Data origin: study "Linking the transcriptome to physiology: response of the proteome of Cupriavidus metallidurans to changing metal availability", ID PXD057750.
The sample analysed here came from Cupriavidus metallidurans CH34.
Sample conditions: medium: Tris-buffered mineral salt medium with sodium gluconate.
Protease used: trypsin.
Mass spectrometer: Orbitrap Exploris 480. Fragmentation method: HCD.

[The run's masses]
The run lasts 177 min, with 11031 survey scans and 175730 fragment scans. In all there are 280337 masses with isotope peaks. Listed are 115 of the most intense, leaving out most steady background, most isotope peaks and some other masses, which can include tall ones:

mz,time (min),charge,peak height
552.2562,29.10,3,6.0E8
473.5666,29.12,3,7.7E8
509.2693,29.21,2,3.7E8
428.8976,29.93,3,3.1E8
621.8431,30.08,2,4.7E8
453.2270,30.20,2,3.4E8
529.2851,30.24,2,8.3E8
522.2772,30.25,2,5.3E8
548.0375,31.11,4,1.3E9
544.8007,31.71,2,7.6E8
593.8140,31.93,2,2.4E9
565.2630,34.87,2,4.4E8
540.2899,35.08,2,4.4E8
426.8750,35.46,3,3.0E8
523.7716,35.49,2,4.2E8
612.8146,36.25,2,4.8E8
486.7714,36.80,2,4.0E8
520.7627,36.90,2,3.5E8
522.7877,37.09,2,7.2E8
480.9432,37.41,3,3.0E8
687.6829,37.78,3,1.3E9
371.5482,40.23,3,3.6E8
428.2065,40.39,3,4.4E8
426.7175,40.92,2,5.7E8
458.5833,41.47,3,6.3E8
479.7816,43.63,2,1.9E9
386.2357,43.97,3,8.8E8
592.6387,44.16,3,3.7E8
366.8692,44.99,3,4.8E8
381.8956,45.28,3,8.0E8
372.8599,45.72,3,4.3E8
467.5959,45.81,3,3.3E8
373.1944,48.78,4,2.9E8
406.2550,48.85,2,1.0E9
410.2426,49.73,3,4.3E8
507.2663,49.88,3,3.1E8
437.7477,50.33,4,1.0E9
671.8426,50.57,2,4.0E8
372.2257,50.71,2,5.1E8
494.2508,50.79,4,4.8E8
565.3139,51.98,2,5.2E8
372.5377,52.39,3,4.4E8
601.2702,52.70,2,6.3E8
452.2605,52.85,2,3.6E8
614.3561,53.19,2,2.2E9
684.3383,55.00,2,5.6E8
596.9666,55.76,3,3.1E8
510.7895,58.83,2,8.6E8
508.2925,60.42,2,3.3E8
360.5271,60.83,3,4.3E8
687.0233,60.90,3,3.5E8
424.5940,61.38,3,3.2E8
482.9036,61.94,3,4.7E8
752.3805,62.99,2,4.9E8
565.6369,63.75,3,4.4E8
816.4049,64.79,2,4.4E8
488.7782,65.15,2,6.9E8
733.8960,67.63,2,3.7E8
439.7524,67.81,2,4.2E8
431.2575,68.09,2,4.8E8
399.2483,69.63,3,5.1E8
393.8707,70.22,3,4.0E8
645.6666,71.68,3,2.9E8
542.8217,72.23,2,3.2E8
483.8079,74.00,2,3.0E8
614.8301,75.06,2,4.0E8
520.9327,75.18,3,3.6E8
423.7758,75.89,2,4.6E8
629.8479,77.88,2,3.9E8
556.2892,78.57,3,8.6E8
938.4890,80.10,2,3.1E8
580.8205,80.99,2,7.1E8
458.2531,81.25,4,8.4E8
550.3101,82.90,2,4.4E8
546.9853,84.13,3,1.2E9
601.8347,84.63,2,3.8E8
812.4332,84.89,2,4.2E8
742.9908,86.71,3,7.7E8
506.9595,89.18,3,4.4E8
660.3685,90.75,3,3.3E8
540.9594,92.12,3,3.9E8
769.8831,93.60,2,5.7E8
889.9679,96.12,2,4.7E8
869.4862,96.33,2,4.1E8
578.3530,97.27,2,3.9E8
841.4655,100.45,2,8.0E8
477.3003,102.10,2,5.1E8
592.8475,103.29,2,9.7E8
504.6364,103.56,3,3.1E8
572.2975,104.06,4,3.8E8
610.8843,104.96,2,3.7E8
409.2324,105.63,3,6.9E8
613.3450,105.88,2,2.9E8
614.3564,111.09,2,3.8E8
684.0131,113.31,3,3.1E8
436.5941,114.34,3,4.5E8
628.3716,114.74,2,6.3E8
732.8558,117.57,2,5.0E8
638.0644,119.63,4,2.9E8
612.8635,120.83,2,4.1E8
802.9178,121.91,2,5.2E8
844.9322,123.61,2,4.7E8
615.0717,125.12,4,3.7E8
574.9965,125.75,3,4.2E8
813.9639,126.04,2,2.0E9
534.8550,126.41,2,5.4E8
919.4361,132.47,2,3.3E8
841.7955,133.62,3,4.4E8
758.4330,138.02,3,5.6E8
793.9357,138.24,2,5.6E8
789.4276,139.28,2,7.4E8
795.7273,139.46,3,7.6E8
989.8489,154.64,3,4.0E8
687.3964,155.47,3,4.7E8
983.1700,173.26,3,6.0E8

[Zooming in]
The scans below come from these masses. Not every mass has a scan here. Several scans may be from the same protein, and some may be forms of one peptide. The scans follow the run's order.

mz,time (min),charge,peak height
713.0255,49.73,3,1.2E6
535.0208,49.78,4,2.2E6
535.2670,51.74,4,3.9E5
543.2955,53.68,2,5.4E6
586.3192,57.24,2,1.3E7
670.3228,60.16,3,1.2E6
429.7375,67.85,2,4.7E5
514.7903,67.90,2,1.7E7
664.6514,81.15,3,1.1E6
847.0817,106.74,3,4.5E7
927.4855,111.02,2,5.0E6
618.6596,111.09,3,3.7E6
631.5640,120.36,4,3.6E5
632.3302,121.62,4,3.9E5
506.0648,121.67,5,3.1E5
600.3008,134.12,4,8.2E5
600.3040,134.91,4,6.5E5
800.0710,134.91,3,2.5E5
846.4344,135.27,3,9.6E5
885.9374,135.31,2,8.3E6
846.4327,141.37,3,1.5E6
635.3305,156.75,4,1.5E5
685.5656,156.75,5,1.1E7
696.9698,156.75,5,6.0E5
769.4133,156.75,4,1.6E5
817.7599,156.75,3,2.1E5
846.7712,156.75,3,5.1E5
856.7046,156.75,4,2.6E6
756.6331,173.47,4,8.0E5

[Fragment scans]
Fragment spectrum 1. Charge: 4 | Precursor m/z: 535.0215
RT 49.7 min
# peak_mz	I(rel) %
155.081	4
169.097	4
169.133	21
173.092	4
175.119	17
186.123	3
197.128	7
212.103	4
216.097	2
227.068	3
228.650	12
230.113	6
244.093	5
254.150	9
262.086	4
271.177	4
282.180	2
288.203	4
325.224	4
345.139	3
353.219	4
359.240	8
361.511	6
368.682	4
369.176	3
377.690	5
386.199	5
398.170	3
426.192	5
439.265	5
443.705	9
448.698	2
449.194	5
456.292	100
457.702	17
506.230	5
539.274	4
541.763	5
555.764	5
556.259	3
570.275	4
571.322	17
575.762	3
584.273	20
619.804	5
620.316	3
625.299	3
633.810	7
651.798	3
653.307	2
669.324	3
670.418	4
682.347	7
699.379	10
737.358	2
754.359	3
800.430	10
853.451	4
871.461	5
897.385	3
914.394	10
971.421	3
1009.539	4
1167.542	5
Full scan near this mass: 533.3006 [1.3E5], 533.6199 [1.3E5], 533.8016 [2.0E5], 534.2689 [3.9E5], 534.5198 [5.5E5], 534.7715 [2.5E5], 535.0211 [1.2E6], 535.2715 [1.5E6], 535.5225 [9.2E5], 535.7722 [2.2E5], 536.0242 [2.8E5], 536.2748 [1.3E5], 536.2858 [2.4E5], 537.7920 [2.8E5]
Top candidate: KC[Carbamidomethyl]HLNTC[Carbamidomethyl]PVGVATQDPALR
Chance of being right: 0.99
Fragment annotation: 155.08 internal AT-H2O | 169.10 internal PA | 169.13 internal PV-CO | 173.09 internal AT | 175.12 y1 | 197.13 internal PV | 212.10 internal TQ-H2O | 216.10 internal NT | 228.65 y4++ | 230.11 internal TQ | 244.09 internal QD | 254.15 internal PVG | 262.09 internal TC[Carbamidomethyl] | 271.18 y2-NH3 | 282.18 internal PAL | 288.20 y2 | 345.14 internal TQD | 353.22 internal PVGV | 359.24 y3 | 368.68 b6-H2O++ | 369.18 b6-NH3++ | 377.69 b6++ | 426.19 b3 | 439.27 y4-NH3 | 448.70 b7-H2O++ | 449.19 b7-NH3++ | 456.29 y4 | 457.70 b7++ | 506.23 b8++ | 539.27 b4 | 555.76 b9++ | 571.32 y5 | 575.76 b10-NH3++ | 584.27 b10++ | 625.30 b11-NH3++ | 633.81 b11++ | 669.32 b12++ | 682.35 y6-NH3 | 699.38 y6 | 754.36 b6 | 800.43 y7 | 853.45 y8-H2O | 871.46 y8 | 914.39 b7 | 1009.54 y10-H2O | 1167.54 b10

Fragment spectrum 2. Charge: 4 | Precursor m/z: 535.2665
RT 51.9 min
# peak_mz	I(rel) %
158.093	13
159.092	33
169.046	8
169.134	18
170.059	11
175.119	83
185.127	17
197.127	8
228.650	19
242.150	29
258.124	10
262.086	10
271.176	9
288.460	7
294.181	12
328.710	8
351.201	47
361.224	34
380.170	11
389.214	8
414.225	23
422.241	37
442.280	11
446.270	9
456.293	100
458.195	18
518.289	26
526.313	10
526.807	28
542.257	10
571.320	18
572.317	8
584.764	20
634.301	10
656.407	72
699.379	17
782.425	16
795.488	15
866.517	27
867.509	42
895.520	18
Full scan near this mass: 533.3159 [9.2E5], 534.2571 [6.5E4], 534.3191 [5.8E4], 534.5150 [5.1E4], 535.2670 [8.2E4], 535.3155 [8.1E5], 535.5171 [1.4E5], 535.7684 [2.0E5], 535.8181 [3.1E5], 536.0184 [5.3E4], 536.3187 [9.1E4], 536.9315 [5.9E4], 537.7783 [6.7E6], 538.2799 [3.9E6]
Relative to scan 1, this peptide measures about 0.98 Da heavier. Shared peaks include that scan's y1, y4, y4++, y5 and y6. Moved by the same mass, divided by the ion's charge: that scan's b7++ to 458.20, b10++ to 584.76, b11++ to 634.30.
Top candidate: KC[Carbamidomethyl]HLN[Deamidated]TC[Carbamidomethyl]PVGVATQDPALR
Chance of being right: 0.85
Fragment annotation: 158.09 y1-NH3 | 175.12 y1 | 228.65 y4++ | 271.18 y2-NH3 | 456.29 y4 | 458.20 b7++ | 571.32 y5 | 584.76 b10++ | 634.30 b11++ | 699.38 y6

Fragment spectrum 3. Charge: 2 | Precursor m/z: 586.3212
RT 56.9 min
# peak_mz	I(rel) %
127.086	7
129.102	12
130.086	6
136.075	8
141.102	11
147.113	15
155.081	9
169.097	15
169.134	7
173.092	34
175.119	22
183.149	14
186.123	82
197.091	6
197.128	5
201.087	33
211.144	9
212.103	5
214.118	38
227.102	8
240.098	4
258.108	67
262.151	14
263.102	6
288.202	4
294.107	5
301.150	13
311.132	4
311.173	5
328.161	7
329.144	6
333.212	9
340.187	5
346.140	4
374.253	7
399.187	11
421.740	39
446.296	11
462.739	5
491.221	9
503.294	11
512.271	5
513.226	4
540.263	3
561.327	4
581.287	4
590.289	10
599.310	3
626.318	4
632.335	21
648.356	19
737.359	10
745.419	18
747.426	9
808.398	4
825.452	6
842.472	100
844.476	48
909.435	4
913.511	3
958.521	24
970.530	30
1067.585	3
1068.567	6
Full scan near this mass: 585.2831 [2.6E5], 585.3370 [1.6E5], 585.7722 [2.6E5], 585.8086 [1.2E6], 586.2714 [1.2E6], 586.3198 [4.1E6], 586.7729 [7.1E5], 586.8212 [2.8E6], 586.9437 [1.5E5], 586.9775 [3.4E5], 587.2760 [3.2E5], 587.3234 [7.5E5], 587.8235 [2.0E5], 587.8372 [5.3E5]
Top candidate: NVNPVSDISVK
Chance of being right: 0.99
Fragment annotation: 129.10 y1-H2O | 130.09 y1-NH3 | 147.11 y1 | 186.12 a2 | 197.09 b2-NH3 | 214.12 b2 | 311.13 b3-NH3 | 311.17 internal VNP | 328.16 b3 | 333.21 y3 | 399.19 internal PVSD | 446.30 y4 | 512.27 internal PVSDI | 561.33 y5 | 648.36 y6 | 747.43 y7 | 844.48 y8 | 909.44 b9-NH3 | 958.52 y9
Further peaks fit a co-eluting peptide: FDTAFVGGDSR, 2+, precursor 586.27. Ions: 175.12 y1 | 262.15 y2 | 263.10 b2 | 491.22 y5 | 590.29 y6 | 737.36 y7 | 808.40 y8

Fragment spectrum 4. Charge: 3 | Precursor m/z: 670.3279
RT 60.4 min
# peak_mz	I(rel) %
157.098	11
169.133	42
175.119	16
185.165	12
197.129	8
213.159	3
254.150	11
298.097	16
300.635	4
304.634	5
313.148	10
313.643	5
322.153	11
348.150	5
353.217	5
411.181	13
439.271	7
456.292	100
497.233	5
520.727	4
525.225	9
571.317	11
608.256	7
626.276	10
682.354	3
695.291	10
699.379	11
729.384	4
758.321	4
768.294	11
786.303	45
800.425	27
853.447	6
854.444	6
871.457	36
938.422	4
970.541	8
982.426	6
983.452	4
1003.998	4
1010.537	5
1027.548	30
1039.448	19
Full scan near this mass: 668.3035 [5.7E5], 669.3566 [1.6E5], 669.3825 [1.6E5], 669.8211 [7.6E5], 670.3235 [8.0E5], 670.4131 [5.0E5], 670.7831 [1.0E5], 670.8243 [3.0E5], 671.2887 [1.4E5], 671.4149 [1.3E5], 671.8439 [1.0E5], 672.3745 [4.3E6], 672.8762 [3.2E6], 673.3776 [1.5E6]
Against scan 1, the neutral mass is about 128.10 Da lighter. Shared peaks include scan 1's y1, y4, y5, y6, y7 and y8. Moved by the same mass, divided by the ion's charge: scan 1's b3 to 298.10 (b2 here), b4 to 411.18 (b3 here), b6 to 626.28 (b5 here), b6++ to 313.64 (b5++ here), b7 to 786.30 (b6 here).
Top candidate: C[Carbamidomethyl]HLNTC[Carbamidomethyl]PVGVATQDPALR
Chance of being right: 0.99
Fragment annotation: 157.10 internal VG | 169.13 internal PV-CO | 175.12 y1 | 197.13 internal PV | 254.15 internal PVG | 298.10 b2 | 304.63 b5-H2O++ | 313.64 b5++ | 353.22 internal PVGV | 411.18 b3 | 439.27 y4-NH3 | 456.29 y4 | 497.23 a4 | 525.23 b4 | 571.32 y5 | 608.26 b5-H2O | 626.28 b5 | 682.35 y6-NH3 | 699.38 y6 | 768.29 b6-H2O | 786.30 b6 | 800.43 y7 | 853.45 y8-H2O | 854.44 y8-NH3 | 871.46 y8 | 970.54 y9 | 982.43 b8 | 1010.54 y10-NH3 | 1027.55 y10 | 1039.45 b9

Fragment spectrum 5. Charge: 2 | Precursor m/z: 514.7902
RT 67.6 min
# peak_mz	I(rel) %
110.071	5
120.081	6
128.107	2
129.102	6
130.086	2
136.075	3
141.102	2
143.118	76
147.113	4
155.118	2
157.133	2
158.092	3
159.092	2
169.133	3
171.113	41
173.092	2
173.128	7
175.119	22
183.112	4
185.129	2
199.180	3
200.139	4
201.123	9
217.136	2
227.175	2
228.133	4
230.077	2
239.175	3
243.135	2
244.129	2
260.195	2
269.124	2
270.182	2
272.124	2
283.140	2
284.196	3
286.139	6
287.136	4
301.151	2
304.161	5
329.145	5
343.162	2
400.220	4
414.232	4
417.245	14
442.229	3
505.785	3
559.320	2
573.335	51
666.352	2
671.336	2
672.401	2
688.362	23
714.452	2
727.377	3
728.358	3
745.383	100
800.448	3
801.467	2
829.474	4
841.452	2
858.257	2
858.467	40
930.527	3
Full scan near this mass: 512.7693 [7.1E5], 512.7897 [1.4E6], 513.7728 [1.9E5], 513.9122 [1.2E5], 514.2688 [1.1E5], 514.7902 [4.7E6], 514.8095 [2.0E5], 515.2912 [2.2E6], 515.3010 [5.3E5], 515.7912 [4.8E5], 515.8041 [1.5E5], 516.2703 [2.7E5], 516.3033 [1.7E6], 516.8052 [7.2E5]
Top candidate: GLLGDGVIER
Chance of being right: 0.99
Fragment annotation: 143.12 a2 | 158.09 y1-NH3 | 171.11 b2 | 175.12 y1 | 199.18 internal LL-CO | 227.18 internal LL | 230.08 internal GDG | 243.14 internal IE | 270.18 internal GVI | 272.12 internal DGV | 284.20 b3 | 286.14 internal LGD | 287.14 y2-NH3 | 304.16 y2 | 329.15 internal GDGV | 343.16 internal LGDG | 400.22 y3-NH3 | 417.25 y3 | 505.79 prec-H2O++ | 573.34 y5 | 671.34 y6-NH3 | 688.36 y6 | 727.38 y7-H2O | 728.36 y7-NH3 | 745.38 y7 | 858.47 y8

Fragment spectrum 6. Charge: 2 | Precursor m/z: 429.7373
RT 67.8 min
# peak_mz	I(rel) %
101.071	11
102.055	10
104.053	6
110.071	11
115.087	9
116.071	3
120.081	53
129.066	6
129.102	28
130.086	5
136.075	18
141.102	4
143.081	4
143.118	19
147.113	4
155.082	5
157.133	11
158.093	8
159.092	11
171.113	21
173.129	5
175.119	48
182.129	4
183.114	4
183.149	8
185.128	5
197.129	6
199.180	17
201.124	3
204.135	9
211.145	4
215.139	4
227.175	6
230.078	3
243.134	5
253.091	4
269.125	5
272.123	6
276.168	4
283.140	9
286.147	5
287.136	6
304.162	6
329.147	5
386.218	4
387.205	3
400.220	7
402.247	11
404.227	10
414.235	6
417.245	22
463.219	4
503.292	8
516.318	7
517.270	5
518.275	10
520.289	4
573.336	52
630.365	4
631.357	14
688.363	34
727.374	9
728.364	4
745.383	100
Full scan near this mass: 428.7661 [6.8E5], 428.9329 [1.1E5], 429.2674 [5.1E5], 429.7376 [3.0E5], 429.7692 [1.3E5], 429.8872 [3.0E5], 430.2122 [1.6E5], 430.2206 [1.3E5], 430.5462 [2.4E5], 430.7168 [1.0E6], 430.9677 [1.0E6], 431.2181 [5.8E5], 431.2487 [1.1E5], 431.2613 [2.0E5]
Against scan 5, the neutral mass is about 170.11 Da lighter. Shared peaks include scan 5's y1, y2, y3, y5, y6 and y7.
Top candidate: LGDGVIER
Chance of being right: 0.99
Fragment annotation: 102.06 imm E | 143.12 a2 | 158.09 y1-NH3 | 171.11 b2 | 175.12 y1 | 215.14 internal IE-CO | 230.08 internal GDG | 243.13 internal IE | 272.12 internal DGV | 286.15 y2-H2O | 287.14 y2-NH3 | 304.16 y2 | 329.15 internal GDGV | 400.22 y3-NH3 | 417.25 y3 | 516.32 y4 | 573.34 y5 | 688.36 y6 | 727.37 y7-H2O | 728.36 y7-NH3 | 745.38 y7

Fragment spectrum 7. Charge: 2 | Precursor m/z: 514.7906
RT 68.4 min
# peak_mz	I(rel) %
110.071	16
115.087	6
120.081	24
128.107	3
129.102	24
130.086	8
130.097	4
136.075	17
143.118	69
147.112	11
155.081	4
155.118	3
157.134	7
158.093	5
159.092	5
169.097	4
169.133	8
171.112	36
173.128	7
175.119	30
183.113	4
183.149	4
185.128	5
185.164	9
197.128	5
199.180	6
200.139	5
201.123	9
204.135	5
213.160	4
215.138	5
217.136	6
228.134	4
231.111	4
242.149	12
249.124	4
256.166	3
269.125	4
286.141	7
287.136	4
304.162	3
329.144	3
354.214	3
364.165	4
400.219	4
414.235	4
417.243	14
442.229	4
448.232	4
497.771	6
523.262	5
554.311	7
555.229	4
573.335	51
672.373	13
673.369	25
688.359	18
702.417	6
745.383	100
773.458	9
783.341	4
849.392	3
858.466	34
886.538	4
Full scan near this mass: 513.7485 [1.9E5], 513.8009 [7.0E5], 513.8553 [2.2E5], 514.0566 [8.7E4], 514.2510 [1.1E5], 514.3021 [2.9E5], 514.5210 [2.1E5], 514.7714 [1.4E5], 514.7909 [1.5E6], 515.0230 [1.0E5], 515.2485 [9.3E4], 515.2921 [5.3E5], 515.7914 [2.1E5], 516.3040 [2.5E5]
The same precursor as scan 5. The peaks in common include that scan's b2, y1, y2, y3, y5, y6, y7 and y8.
Top candidate: GLLGDGVIER
Chance of being right: 0.99
Fragment annotation: 143.12 a2 | 158.09 y1-NH3 | 171.11 b2 | 175.12 y1 | 185.16 internal VI-CO | 213.16 internal VI | 286.14 internal LGD | 287.14 y2-NH3 | 304.16 y2 | 329.14 internal GDGV | 400.22 y3-NH3 | 417.24 y3 | 573.34 y5 | 688.36 y6 | 745.38 y7 | 858.47 y8

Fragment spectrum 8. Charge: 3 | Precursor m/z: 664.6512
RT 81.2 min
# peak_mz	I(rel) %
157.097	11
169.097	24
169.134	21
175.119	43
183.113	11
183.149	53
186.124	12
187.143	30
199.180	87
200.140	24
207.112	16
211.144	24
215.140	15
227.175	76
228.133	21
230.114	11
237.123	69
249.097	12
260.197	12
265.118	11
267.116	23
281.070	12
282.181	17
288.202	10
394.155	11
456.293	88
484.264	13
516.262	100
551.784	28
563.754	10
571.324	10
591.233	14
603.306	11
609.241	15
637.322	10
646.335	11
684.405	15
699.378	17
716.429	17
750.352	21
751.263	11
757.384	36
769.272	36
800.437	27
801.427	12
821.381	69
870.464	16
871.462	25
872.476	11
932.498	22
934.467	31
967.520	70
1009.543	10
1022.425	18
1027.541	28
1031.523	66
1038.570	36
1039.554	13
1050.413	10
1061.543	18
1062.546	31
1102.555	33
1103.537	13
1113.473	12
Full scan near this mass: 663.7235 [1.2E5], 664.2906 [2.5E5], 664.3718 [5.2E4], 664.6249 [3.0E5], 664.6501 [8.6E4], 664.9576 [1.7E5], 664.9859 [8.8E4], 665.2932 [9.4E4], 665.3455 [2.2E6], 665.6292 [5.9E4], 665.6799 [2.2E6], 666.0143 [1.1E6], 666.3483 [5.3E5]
Relative to scan 4, this peptide measures about 17.03 Da lighter. Shared peaks include scan 4's y1, y4, y5, y6, y8 and y10. Shifted by that mass: scan 4's b2 to 281.07, b3 to 394.16, b5 to 609.24, b6 to 769.27, b9 to 1022.43.
Top candidate: C[Pyro-carbamidomethyl]HLNTC[Carbamidomethyl]PVGVATQDPALR
Chance of being right: 0.75
Fragment annotation: 175.12 y1 | 228.13 internal GVA | 281.07 b2 | 282.18 internal PAL | 288.20 y2 | 394.16 b3 | 456.29 y4 | 571.32 y5 | 591.23 b5-H2O | 609.24 b5 | 699.38 y6 | 751.26 b6-H2O | 769.27 b6 | 871.46 y8 | 1009.54 y10-H2O | 1022.43 b9 | 1027.54 y10

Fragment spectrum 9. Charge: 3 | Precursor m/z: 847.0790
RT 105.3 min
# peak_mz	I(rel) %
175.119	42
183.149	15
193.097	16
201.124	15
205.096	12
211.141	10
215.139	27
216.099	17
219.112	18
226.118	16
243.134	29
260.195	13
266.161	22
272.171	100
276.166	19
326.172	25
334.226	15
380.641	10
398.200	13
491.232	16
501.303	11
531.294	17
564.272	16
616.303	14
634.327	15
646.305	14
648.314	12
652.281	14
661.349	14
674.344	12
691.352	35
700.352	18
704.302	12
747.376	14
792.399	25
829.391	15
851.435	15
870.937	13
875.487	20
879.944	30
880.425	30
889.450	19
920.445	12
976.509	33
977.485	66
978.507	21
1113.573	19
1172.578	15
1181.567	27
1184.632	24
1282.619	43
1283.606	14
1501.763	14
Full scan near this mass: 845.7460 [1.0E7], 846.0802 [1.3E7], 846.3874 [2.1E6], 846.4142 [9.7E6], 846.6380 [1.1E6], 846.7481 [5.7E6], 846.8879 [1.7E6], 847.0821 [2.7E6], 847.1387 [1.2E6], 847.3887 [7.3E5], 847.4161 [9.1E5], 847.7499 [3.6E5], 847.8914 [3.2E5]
Top candidate: FASGAM[Oxidation]SLGSISTEAHTTLAVAMNR
Chance of being right: 0.90
Fragment annotation: 175.12 y1 | 216.10 internal ASG | 219.11 b2 | 491.23 y4 | 661.35 y6 | 851.44 y16++ | 870.94 y17-H2O++ | 875.49 y8 | 879.94 y17++ | 976.51 y9 | 1113.57 y10 | 1184.63 y11 | 1501.76 y14

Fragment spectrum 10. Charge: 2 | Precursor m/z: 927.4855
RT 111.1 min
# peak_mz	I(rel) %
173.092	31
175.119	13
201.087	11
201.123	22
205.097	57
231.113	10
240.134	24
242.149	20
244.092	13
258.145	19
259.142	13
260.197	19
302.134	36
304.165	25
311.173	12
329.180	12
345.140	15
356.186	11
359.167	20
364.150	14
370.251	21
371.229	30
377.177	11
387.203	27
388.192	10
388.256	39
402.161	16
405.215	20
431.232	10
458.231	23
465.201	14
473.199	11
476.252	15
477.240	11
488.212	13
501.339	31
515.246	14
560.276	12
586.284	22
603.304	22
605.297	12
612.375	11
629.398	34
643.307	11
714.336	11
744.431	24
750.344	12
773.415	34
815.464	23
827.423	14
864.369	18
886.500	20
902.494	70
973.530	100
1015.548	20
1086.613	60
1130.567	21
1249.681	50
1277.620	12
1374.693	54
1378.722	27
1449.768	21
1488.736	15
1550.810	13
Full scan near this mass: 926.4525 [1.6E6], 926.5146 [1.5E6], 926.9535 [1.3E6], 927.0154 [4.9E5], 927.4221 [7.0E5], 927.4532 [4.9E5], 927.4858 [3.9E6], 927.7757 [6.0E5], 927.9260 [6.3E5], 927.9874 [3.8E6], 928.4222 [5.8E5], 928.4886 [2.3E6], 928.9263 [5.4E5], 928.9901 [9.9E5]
Top candidate: FGVTAEYLASADQIQIK
Chance of being right: 0.99
Fragment annotation: 173.09 internal TA | 201.09 internal AE | 201.12 internal VT | 205.10 b2 | 240.13 internal GVT-H2O | 242.15 internal QI | 244.09 internal DQ | 258.15 internal GVT | 260.20 y2 | 302.13 internal TAE | 304.17 b3 | 329.18 internal GVTA | 345.14 internal ASAD | 364.15 internal AEY | 371.23 y3-NH3 | 387.20 b4-H2O | 388.26 y3 | 402.16 internal SADQ | 405.22 b4 | 465.20 internal TAEY | 476.25 b5 | 501.34 y4 | 605.30 b6 | 612.38 y5-NH3 | 629.40 y5 | 744.43 y6 | 750.34 b7-H2O | 815.46 y7 | 902.49 y8 | 973.53 y9 | 1086.61 y10 | 1249.68 y11 | 1378.72 y12 | 1449.77 y13 | 1550.81 y14
Further peaks fit a co-eluting peptide: M[Oxidation]SMNPFDEIAVEEAVR, 2+, precursor 927.43. Ions: 175.12 y1 | 773.42 y7 | 886.50 y8 | 1015.55 y9 | 1130.57 y10 | 1374.69 y12 | 1488.74 y13

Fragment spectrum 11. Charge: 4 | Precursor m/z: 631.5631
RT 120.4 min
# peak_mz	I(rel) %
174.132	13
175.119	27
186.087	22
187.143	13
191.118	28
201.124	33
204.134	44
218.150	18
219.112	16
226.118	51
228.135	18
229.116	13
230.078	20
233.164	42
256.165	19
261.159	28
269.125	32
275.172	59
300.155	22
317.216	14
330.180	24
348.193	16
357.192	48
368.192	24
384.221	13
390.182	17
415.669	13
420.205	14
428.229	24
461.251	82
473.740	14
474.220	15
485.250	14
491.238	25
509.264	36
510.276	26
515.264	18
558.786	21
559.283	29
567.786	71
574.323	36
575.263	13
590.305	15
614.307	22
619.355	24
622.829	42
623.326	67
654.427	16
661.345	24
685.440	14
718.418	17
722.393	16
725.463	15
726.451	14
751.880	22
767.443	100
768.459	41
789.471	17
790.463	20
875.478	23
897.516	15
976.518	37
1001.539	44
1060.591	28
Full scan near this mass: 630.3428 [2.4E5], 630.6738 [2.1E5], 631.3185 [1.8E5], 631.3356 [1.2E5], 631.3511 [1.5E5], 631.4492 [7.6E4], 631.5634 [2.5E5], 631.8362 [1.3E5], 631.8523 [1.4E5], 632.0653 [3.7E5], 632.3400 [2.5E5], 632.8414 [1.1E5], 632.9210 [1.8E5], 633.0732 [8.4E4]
Compared with scan 9, this peptide measures about 15.99 Da lighter. The peaks in common include that scan's b2, y1, y4, y6, y8 and y9.
Top candidate: FASGAMSLGSISTEAHTTLAVAMNR
Chance of being right: 0.90
Fragment annotation: 175.12 y1 | 191.12 a2 | 219.11 b2 | 420.21 y3 | 491.24 y4 | 590.31 y5 | 661.35 y6 | 875.48 y8 | 976.52 y9

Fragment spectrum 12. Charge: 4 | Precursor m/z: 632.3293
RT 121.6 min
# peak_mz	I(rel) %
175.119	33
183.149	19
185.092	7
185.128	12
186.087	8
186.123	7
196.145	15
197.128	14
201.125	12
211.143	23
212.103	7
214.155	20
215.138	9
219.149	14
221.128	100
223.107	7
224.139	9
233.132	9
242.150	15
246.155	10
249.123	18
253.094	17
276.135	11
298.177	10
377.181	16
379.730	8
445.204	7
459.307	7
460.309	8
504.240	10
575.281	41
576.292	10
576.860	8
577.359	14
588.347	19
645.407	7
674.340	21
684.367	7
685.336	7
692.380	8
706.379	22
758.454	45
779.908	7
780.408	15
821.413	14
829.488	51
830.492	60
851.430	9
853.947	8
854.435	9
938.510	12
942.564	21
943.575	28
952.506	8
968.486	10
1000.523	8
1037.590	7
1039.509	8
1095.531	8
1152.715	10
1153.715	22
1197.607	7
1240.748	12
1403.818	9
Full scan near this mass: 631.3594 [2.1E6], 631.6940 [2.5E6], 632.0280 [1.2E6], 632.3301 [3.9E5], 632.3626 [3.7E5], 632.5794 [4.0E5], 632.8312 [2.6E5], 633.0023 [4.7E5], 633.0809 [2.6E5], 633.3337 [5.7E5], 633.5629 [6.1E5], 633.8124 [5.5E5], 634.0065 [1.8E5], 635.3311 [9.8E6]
Top candidate: KFQGKPEHVVNFFFFVAEEAR
Chance of being right: 0.90
Fragment annotation: 175.12 y1 | 246.16 y2 | 504.24 y4 | 575.28 y5 | 674.34 y6 | 706.38 b12++ | 779.91 b13++ | 821.41 y7 | 952.51 b8 | 968.49 y8

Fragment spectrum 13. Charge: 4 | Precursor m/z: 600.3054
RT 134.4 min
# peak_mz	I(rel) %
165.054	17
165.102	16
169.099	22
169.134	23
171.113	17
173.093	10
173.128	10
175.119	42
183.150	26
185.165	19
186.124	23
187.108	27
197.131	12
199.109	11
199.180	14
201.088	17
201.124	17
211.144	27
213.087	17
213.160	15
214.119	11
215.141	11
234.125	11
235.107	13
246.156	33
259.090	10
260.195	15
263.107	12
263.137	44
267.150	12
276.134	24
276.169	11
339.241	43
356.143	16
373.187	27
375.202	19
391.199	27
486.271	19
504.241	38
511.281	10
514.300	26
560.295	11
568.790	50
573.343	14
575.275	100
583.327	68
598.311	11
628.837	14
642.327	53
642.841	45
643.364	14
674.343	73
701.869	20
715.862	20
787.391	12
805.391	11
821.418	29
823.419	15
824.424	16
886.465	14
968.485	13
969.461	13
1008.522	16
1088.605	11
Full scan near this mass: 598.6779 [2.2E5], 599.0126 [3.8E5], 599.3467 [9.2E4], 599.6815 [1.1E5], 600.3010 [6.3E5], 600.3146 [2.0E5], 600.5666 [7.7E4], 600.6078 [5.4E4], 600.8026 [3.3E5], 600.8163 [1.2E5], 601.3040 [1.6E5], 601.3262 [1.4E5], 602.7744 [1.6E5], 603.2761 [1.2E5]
Against scan 12, the neutral mass is about 128.10 Da lighter. Shared peaks include that scan's y1, y2, y4, y5, y6, y7 and y8. Shifted by that mass, divided by the ion's charge: that scan's b12++ to 642.33 (b11++ here), b13++ to 715.86 (b12++ here).
Top candidate: FQGKPEHVVNFFFFVAEEAR
Chance of being right: 0.99
Fragment annotation: 175.12 y1 | 246.16 y2 | 276.13 b2 | 375.20 y3 | 504.24 y4 | 568.79 b10++ | 575.28 y5 | 642.33 b11++ | 674.34 y6 | 715.86 b12++ | 821.42 y7 | 968.49 y8

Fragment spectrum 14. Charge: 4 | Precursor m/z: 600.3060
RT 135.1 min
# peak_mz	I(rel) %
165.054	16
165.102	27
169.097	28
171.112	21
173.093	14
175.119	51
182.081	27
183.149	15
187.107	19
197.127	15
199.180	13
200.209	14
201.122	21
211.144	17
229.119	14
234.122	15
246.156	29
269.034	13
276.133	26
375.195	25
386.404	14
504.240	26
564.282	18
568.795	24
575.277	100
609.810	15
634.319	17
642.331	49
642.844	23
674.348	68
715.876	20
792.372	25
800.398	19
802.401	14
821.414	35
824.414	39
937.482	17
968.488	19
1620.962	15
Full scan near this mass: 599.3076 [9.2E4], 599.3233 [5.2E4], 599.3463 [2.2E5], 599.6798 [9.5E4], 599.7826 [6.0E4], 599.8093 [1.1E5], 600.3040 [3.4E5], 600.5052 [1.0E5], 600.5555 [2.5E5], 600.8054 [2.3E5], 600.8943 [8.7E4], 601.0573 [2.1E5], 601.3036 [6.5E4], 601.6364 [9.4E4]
Same precursor as scan 13. Shared peaks include that scan's y1, y2, y3, y4, y5, y6, y7 and y8.
Top candidate: FQGKPEHVVNFFFFVAEEAR
Chance of being right: 0.99
Fragment annotation: 171.11 internal VA | 175.12 y1 | 246.16 y2 | 276.13 b2 | 375.20 y3 | 504.24 y4 | 568.80 b10++ | 575.28 y5 | 642.33 b11++ | 674.35 y6 | 715.88 b12++ | 821.41 y7 | 824.41 b7 | 968.49 y8

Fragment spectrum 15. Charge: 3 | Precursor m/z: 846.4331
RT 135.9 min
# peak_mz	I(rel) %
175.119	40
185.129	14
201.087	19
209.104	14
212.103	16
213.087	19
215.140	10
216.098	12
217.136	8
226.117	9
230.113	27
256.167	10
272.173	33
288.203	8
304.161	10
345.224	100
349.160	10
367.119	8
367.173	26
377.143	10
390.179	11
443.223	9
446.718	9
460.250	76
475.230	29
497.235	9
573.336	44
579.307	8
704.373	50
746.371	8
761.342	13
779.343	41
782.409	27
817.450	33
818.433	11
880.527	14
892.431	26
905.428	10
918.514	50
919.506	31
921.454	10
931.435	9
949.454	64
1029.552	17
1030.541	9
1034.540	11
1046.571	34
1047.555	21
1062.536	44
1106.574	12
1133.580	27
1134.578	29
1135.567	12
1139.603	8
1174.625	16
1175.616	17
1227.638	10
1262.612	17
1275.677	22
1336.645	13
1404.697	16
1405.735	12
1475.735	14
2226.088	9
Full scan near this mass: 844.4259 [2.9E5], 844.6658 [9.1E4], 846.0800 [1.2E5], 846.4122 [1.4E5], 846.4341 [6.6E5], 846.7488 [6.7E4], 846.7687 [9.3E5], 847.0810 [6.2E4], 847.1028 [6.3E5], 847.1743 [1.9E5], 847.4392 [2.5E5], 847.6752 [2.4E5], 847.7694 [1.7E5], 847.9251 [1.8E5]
Top candidate: HAGTPWELGLAETQQTLMLN[Deamidated]GLR
Chance of being right: 0.99
Fragment annotation: 175.12 y1 | 185.13 internal LA | 201.09 internal AE | 209.10 b2 | 212.10 internal TQ-H2O | 215.14 internal TL | 230.11 internal TQ | 288.20 y2 | 345.22 y3 | 349.16 b4-H2O | 367.17 b4 | 390.18 b7++ | 443.22 y4-NH3 | 446.72 b8++ | 460.25 y4 | 475.23 b9++ | 573.34 y5 | 579.31 y10-NH3++ | 704.37 y6 | 746.37 b14++ | 761.34 b7-H2O | 779.34 b7 | 817.45 y7 | 892.43 b8 | 918.51 y8 | 921.45 a9 | 931.44 b9-H2O | 949.45 b9 | 1029.55 y9-NH3 | 1034.54 a10 | 1046.57 y9 | 1062.54 b10 | 1133.58 b11 | 1134.58 b11 M+1 | 1174.63 y10 | 1262.61 b12 | 1275.68 y11 | 1404.70 y12 | 1475.74 y13

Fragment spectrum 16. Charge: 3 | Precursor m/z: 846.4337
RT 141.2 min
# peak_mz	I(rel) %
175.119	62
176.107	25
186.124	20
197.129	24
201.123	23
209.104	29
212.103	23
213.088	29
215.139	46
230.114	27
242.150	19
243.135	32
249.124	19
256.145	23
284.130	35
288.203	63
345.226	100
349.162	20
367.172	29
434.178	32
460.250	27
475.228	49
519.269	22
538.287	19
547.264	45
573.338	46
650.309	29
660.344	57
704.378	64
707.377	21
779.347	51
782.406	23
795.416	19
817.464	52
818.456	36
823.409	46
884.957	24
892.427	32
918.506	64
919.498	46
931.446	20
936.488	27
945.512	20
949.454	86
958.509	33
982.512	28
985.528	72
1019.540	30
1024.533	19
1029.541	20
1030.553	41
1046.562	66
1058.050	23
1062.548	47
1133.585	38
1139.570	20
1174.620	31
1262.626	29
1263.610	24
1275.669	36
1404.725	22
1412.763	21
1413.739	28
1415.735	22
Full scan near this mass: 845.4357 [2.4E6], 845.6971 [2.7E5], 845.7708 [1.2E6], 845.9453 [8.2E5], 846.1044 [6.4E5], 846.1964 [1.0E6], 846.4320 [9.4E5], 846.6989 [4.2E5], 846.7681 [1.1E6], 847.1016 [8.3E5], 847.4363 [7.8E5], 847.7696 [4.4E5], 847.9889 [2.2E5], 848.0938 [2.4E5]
Same precursor as scan 15, but 5 min later. The peaks in common include that scan's y5, y6, y7, y8, y9, y10, y11 and y12.
Top candidate: HAGTPWELGLAETQQTLMLN[Deamidated]GLR
Chance of being right: 0.99
Fragment annotation: 175.12 y1 | 197.13 internal TL-H2O | 209.10 b2 | 212.10 internal TQ-H2O | 215.14 internal TL | 230.11 internal TQ | 242.15 internal GLA | 243.14 internal EL | 288.20 y2 | 345.23 y3 | 349.16 b4-H2O | 367.17 b4 | 460.25 y4 | 475.23 b9++ | 573.34 y5 | 650.31 b6 | 704.38 y6 | 779.35 b7 | 817.46 y7 | 892.43 b8 | 918.51 y8 | 931.45 b9-H2O | 949.45 b9 | 1029.54 y9-NH3 | 1046.56 y9 | 1062.55 b10 | 1133.59 b11 | 1174.62 y10 | 1262.63 b12 | 1275.67 y11 | 1404.73 y12

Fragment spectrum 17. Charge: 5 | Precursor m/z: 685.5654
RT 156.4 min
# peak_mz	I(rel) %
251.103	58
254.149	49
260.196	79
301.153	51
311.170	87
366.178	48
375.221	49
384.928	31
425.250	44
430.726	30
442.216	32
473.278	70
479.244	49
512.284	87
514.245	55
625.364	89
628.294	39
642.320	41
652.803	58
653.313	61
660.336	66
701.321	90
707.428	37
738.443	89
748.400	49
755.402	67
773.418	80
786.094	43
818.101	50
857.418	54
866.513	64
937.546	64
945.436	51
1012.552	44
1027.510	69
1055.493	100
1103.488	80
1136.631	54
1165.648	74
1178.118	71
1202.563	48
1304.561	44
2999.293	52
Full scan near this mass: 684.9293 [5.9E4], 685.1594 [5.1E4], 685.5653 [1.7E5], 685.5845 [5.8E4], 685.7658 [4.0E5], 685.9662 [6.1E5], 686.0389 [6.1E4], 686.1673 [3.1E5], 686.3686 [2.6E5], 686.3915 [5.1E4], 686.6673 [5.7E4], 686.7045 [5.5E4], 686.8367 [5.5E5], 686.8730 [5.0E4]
Top candidate: YSVPGVGLISPPPHHDIYSIEDLAQLIHDLK
Chance of being right: 0.90
Fragment annotation: 251.10 b2 | 254.15 internal VPG | 260.20 y2 | 311.17 internal PGVG | 366.18 internal HDI | 375.22 y3 | 425.25 y7-NH3++ | 512.28 y4 | 625.36 y5 | 642.32 b7-H2O | 660.34 b7 | 738.44 y6 | 755.40 b8-H2O | 773.42 b8 | 866.51 y7 | 937.55 y8 | 1165.65 y10

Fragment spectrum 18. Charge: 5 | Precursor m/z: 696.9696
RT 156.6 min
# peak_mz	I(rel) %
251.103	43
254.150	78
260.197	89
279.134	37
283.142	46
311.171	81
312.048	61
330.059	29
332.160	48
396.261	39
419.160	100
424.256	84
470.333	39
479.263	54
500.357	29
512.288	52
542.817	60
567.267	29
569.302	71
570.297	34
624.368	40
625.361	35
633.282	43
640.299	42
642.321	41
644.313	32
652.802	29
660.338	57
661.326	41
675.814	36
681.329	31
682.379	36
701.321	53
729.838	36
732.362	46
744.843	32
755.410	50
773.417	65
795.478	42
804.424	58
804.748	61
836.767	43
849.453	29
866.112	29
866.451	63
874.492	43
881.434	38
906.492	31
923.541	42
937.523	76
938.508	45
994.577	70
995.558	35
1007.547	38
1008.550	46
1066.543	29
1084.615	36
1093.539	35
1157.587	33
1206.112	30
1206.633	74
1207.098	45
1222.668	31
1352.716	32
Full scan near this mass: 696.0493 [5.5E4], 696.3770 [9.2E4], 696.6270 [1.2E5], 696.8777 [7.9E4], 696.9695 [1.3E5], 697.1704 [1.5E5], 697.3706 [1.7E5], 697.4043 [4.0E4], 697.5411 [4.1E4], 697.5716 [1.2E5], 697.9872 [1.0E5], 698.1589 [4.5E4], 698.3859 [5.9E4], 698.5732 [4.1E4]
Top candidate: YSVPGVGLISPPPHHDIYSIEDLAQLIH[Carbamidomethyl]DLK
Chance of being right: 0.30
Alternatives: YSVPGVGLISPPPHHDIYSIEDLAQLIHDLK[Carbamidomethyl] - 0.05
The peaks do not settle the modification site.
Fragment annotation (best match): 251.10 b2 | 254.15 internal VPG | 260.20 y2 | 311.17 internal PGVG | 332.16 b3-H2O | 424.26 internal PGVGL | 569.30 y4 | 642.32 b7-H2O | 660.34 b7 | 682.38 y5 | 755.41 b8-H2O | 773.42 b8 | 795.48 y6 | 804.42 y20+++ | 836.77 y21+++ | 849.45 y14-NH3++ | 906.49 y7-NH3 | 923.54 y7 | 994.58 y8 | 1157.59 y19++ | 1206.11 y20++ | 1222.67 y10

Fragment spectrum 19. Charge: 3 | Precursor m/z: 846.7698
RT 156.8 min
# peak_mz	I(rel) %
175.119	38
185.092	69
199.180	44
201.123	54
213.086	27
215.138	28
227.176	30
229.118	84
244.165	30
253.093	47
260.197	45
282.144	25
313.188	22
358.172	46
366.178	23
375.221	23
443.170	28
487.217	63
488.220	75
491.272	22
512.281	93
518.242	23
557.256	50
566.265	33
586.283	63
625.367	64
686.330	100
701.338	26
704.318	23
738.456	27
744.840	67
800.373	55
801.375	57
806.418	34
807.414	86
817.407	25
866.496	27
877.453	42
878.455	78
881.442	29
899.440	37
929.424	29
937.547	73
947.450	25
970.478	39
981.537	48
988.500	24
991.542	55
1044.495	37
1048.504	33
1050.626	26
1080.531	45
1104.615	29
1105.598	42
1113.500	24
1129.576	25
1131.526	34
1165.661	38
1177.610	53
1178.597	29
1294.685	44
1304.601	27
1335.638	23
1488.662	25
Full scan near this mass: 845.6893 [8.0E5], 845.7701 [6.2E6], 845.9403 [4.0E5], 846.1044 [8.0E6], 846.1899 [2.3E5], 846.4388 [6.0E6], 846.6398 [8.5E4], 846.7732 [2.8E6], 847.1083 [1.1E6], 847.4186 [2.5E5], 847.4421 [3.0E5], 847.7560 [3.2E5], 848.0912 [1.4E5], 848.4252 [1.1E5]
Compared with scan 17, the neutral mass is about 885.50 Da lighter. The two peak together, so the shorter may have broken off the longer in the ion source. The peaks in common include that scan's y2, y3, y4, y5, y6, y7, y8 and y10.
Top candidate: SPPPHHDIYSIEDLAQLIHDLK
Chance of being right: 0.99
Fragment annotation: 185.09 b2 | 260.20 y2 | 282.14 b3 | 313.19 y5++ | 366.18 internal HDI | 375.22 y3 | 512.28 y4 | 557.26 b10-H2O++ | 566.27 b10++ | 625.37 y5 | 738.46 y6 | 744.84 b13++ | 801.38 b14++ | 866.50 y7 | 881.44 b8 | 937.55 y8 | 1044.50 b9 | 1050.63 y9 | 1113.50 b10-H2O | 1131.53 b10 | 1165.66 y10 | 1177.61 y20++ | 1294.69 y11 | 1488.66 b13

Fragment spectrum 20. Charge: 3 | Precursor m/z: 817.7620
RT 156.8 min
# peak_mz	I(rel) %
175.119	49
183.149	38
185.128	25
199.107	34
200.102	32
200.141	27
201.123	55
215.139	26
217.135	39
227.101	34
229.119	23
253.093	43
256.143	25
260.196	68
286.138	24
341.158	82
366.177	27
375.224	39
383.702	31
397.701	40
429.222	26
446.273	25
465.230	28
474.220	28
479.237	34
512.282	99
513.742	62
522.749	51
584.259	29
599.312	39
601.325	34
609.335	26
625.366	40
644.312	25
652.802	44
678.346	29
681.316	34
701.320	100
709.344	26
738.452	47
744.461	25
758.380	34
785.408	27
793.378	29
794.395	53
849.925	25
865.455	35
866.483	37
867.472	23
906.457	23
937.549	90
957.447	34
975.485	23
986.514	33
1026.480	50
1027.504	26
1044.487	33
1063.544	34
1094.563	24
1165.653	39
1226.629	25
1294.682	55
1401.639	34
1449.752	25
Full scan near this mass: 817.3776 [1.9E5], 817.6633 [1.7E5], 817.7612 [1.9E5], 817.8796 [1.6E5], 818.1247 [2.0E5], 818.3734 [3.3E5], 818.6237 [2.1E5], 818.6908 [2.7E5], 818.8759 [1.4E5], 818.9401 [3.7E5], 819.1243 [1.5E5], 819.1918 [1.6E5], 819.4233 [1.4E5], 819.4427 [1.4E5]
Compared with scan 19, the neutral mass is about 87.02 Da lighter. Shared peaks include that scan's y2, y3, y4, y5, y6, y8, y10 and y11. Moved by the same mass, divided by the ion's charge: scan 19's b10 to 1044.49 (b9 here), b10++ to 522.75 (b9++ here), b13 to 1401.64 (b12 here), b13++ to 701.32 (b12++ here).
Top candidate: PPPHHDIYSIEDLAQLIHDLK
Chance of being right: 0.99
Fragment annotation: 185.13 internal LA | 200.10 internal AQ | 201.12 internal SI | 229.12 internal DI | 253.09 internal HD | 260.20 y2 | 341.16 b6++ | 366.18 internal HDI | 375.22 y3 | 397.70 b7++ | 429.22 b4 | 479.24 b8++ | 512.28 y4 | 513.74 b9-H2O++ | 522.75 b9++ | 584.26 internal PPHHD | 625.37 y5 | 681.32 b6 | 701.32 b12++ | 738.45 y6 | 785.41 y20+++ | 793.38 b14++ | 794.40 b7 | 937.55 y8 | 957.45 b8 | 1026.48 b9-H2O | 1044.49 b9 | 1165.65 y10 | 1294.68 y11 | 1401.64 b12

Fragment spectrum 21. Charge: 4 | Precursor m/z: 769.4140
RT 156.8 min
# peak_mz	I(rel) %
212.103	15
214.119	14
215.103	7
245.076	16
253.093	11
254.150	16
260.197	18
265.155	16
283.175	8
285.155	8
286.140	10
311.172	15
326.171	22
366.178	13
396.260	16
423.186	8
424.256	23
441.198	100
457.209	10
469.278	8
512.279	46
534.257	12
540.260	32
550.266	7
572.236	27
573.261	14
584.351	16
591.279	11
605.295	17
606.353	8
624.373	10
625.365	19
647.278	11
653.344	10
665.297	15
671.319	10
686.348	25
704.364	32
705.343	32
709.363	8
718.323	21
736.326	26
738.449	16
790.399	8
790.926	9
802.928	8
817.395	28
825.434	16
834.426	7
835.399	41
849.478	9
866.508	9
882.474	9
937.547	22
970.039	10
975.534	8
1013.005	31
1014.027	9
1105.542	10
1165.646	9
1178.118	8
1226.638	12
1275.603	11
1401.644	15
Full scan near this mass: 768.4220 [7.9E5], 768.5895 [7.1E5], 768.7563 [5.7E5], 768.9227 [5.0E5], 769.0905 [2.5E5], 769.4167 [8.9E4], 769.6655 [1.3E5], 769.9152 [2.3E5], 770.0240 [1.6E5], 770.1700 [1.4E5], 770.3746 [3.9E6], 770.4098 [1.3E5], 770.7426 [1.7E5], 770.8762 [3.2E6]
Compared with scan 17, this peptide measures about 349.16 Da lighter. The two peak together, so the shorter may have broken off the longer in the ion source. The peaks in common include scan 17's y2, y4, y5, y6, y7, y8 and y10. Shifted by that mass: scan 17's b7 to 311.17 (b4 here), b8 to 424.26 (b5 here).
Top candidate: PGVGLISPPPHHDIYSIEDLAQLIHDLK
Chance of being right: 0.99
Fragment annotation: 214.12 internal GVG | 254.15 b3 | 260.20 y2 | 283.18 a4 | 311.17 b4 | 366.18 internal HDI | 396.26 a5 | 424.26 b5 | 469.28 y8++ | 512.28 y4 | 606.35 b7-H2O | 624.37 b7 | 625.37 y5 | 738.45 y6 | 790.93 b15++ | 825.43 b16-H2O++ | 834.43 b16++ | 849.48 y7-NH3 | 866.51 y7 | 937.55 y8 | 1013.01 b19++ | 1165.65 y10

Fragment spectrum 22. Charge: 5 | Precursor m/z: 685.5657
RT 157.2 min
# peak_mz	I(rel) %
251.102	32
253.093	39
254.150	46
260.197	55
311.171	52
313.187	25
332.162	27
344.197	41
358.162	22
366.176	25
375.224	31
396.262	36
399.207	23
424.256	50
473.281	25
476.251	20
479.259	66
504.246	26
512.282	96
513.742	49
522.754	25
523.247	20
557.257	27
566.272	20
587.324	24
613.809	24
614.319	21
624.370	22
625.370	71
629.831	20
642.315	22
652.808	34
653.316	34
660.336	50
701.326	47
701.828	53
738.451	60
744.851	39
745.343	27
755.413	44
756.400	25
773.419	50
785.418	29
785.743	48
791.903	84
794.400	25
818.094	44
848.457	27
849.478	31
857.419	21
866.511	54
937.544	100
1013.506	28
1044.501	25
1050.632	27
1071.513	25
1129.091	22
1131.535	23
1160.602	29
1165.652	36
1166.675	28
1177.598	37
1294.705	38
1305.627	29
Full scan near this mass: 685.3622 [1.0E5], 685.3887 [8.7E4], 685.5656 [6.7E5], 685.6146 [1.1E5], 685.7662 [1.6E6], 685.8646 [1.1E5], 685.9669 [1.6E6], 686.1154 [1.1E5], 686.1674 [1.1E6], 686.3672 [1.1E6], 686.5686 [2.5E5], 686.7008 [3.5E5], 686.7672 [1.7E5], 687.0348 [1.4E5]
Same precursor as scan 17. Shared peaks include scan 17's y2, y3, y4, y5, y6, y7, y8 and y10.
Top candidate: YSVPGVGLISPPPHHDIYSIEDLAQLIHDLK
Chance of being right: 0.99
Fragment annotation: 251.10 b2 | 253.09 internal HD | 254.15 internal VPG | 260.20 y2 | 311.17 internal PGVG | 313.19 y5++ | 332.16 b3-H2O | 358.16 internal IED | 366.18 internal HDI | 375.22 y3 | 424.26 internal PGVGL | 476.25 a5 | 479.26 internal LIHD | 504.25 b5 | 512.28 y4 | 625.37 y5 | 660.34 b7 | 738.45 y6 | 755.41 b8-H2O | 773.42 b8 | 785.42 y20+++ | 849.48 y7-NH3 | 866.51 y7 | 937.54 y8 | 1050.63 y9 | 1129.09 y19++ | 1165.65 y10 | 1294.71 y11

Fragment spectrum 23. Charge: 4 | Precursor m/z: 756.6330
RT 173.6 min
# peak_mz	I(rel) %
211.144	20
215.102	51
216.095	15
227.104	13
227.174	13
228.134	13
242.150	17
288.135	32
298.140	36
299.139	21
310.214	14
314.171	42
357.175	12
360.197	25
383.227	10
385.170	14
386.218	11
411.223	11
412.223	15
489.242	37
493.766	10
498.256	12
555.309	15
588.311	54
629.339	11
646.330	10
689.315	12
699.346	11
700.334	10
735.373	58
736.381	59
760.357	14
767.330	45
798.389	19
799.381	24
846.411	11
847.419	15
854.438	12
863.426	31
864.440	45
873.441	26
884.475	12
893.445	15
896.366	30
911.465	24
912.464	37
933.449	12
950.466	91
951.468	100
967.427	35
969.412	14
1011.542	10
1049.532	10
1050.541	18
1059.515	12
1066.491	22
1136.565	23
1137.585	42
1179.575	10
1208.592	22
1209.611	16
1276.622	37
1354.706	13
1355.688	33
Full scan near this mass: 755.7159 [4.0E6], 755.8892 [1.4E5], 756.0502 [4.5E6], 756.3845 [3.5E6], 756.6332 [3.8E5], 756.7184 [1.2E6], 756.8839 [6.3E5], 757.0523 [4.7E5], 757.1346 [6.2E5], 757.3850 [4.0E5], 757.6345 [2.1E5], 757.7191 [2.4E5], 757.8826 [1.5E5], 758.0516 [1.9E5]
Top candidate: DVVIGALLGADEFGFATAPLVAEGC[Carbamidomethyl]IMMR
Chance of being right: 0.90
Fragment annotation: 215.10 b2 | 242.15 internal IGA | 310.21 internal PLV | 314.17 b3 | 357.18 internal LGAD | 383.23 internal TAPL | 555.31 b6 | 767.33 y6 | 896.37 y7 | 967.43 y8 | 1066.49 y9 | 1179.58 y10 | 1276.62 y11 | 1355.69 y26++

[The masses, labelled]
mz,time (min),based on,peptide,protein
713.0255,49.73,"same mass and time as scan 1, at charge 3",KC[Carbamidomethyl]HLNTC[Carbamidomethyl]PVGVATQDPALR,gltB
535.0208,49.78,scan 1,KC[Carbamidomethyl]HLNTC[Carbamidomethyl]PVGVATQDPALR,gltB
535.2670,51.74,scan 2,KC[Carbamidomethyl]HLN[Deamidated]TC[Carbamidomethyl]PVGVATQDPALR,gltB
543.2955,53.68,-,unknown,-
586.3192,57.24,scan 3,NVNPVSDISVK,gltB
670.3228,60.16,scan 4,C[Carbamidomethyl]HLNTC[Carbamidomethyl]PVGVATQDPALR,gltB
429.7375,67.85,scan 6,LGDGVIER,gltB
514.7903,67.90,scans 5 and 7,GLLGDGVIER,gltB
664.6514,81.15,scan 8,C[Pyro-carbamidomethyl]HLNTC[Carbamidomethyl]PVGVATQDPALR (uncertain),"gltB, if the peptide is right"
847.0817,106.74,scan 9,FASGAM[Oxidation]SLGSISTEAHTTLAVAMNR,gltB
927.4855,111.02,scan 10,FGVTAEYLASADQIQIK,gltB
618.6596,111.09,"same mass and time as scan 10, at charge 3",FGVTAEYLASADQIQIK,gltB
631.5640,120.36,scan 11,FASGAMSLGSISTEAHTTLAVAMNR,gltB
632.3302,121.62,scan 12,KFQGKPEHVVNFFFFVAEEAR,gltB
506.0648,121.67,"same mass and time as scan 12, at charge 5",KFQGKPEHVVNFFFFVAEEAR,gltB
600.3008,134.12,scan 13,FQGKPEHVVNFFFFVAEEAR,gltB
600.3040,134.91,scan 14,FQGKPEHVVNFFFFVAEEAR,gltB
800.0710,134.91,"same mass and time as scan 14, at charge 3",FQGKPEHVVNFFFFVAEEAR,gltB
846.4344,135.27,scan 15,HAGTPWELGLAETQQTLMLN[Deamidated]GLR,gltB
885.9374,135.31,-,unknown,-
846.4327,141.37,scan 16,HAGTPWELGLAETQQTLMLN[Deamidated]GLR,gltB
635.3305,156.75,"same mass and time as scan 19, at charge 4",SPPPHHDIYSIEDLAQLIHDLK,gltB
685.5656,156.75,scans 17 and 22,YSVPGVGLISPPPHHDIYSIEDLAQLIHDLK,gltB
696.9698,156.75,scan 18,YSVPGVGLISPPPHHDIYSIEDLAQLIH[Carbamidomethyl]DLK (only a guess),"gltB, if the peptide is right"
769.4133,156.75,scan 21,PGVGLISPPPHHDIYSIEDLAQLIHDLK,gltB
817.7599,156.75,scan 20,PPPHHDIYSIEDLAQLIHDLK,gltB
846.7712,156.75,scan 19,SPPPHHDIYSIEDLAQLIHDLK,gltB
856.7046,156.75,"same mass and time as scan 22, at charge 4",YSVPGVGLISPPPHHDIYSIEDLAQLIHDLK,gltB
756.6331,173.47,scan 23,DVVIGALLGADEFGFATAPLVAEGC[Carbamidomethyl]IMMR,gltB

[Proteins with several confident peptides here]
- Scans 1, 2, 3, 4, 5, 6, 7, 9, 10, 11, 12, 13, 14, 15, 16, 17, 19, 20, 21, 22 and 23: 15 peptides of Glutamate synthase [NADPH] large chain (gltB, Q1LI91). These scans cover residues 945-969, 1003-1012, 1034-1050, 1077-1118, 1159-1181, 1197-1244 and 1246-1266 of its 1631 residues. Scans 8 and 18 may belong here too.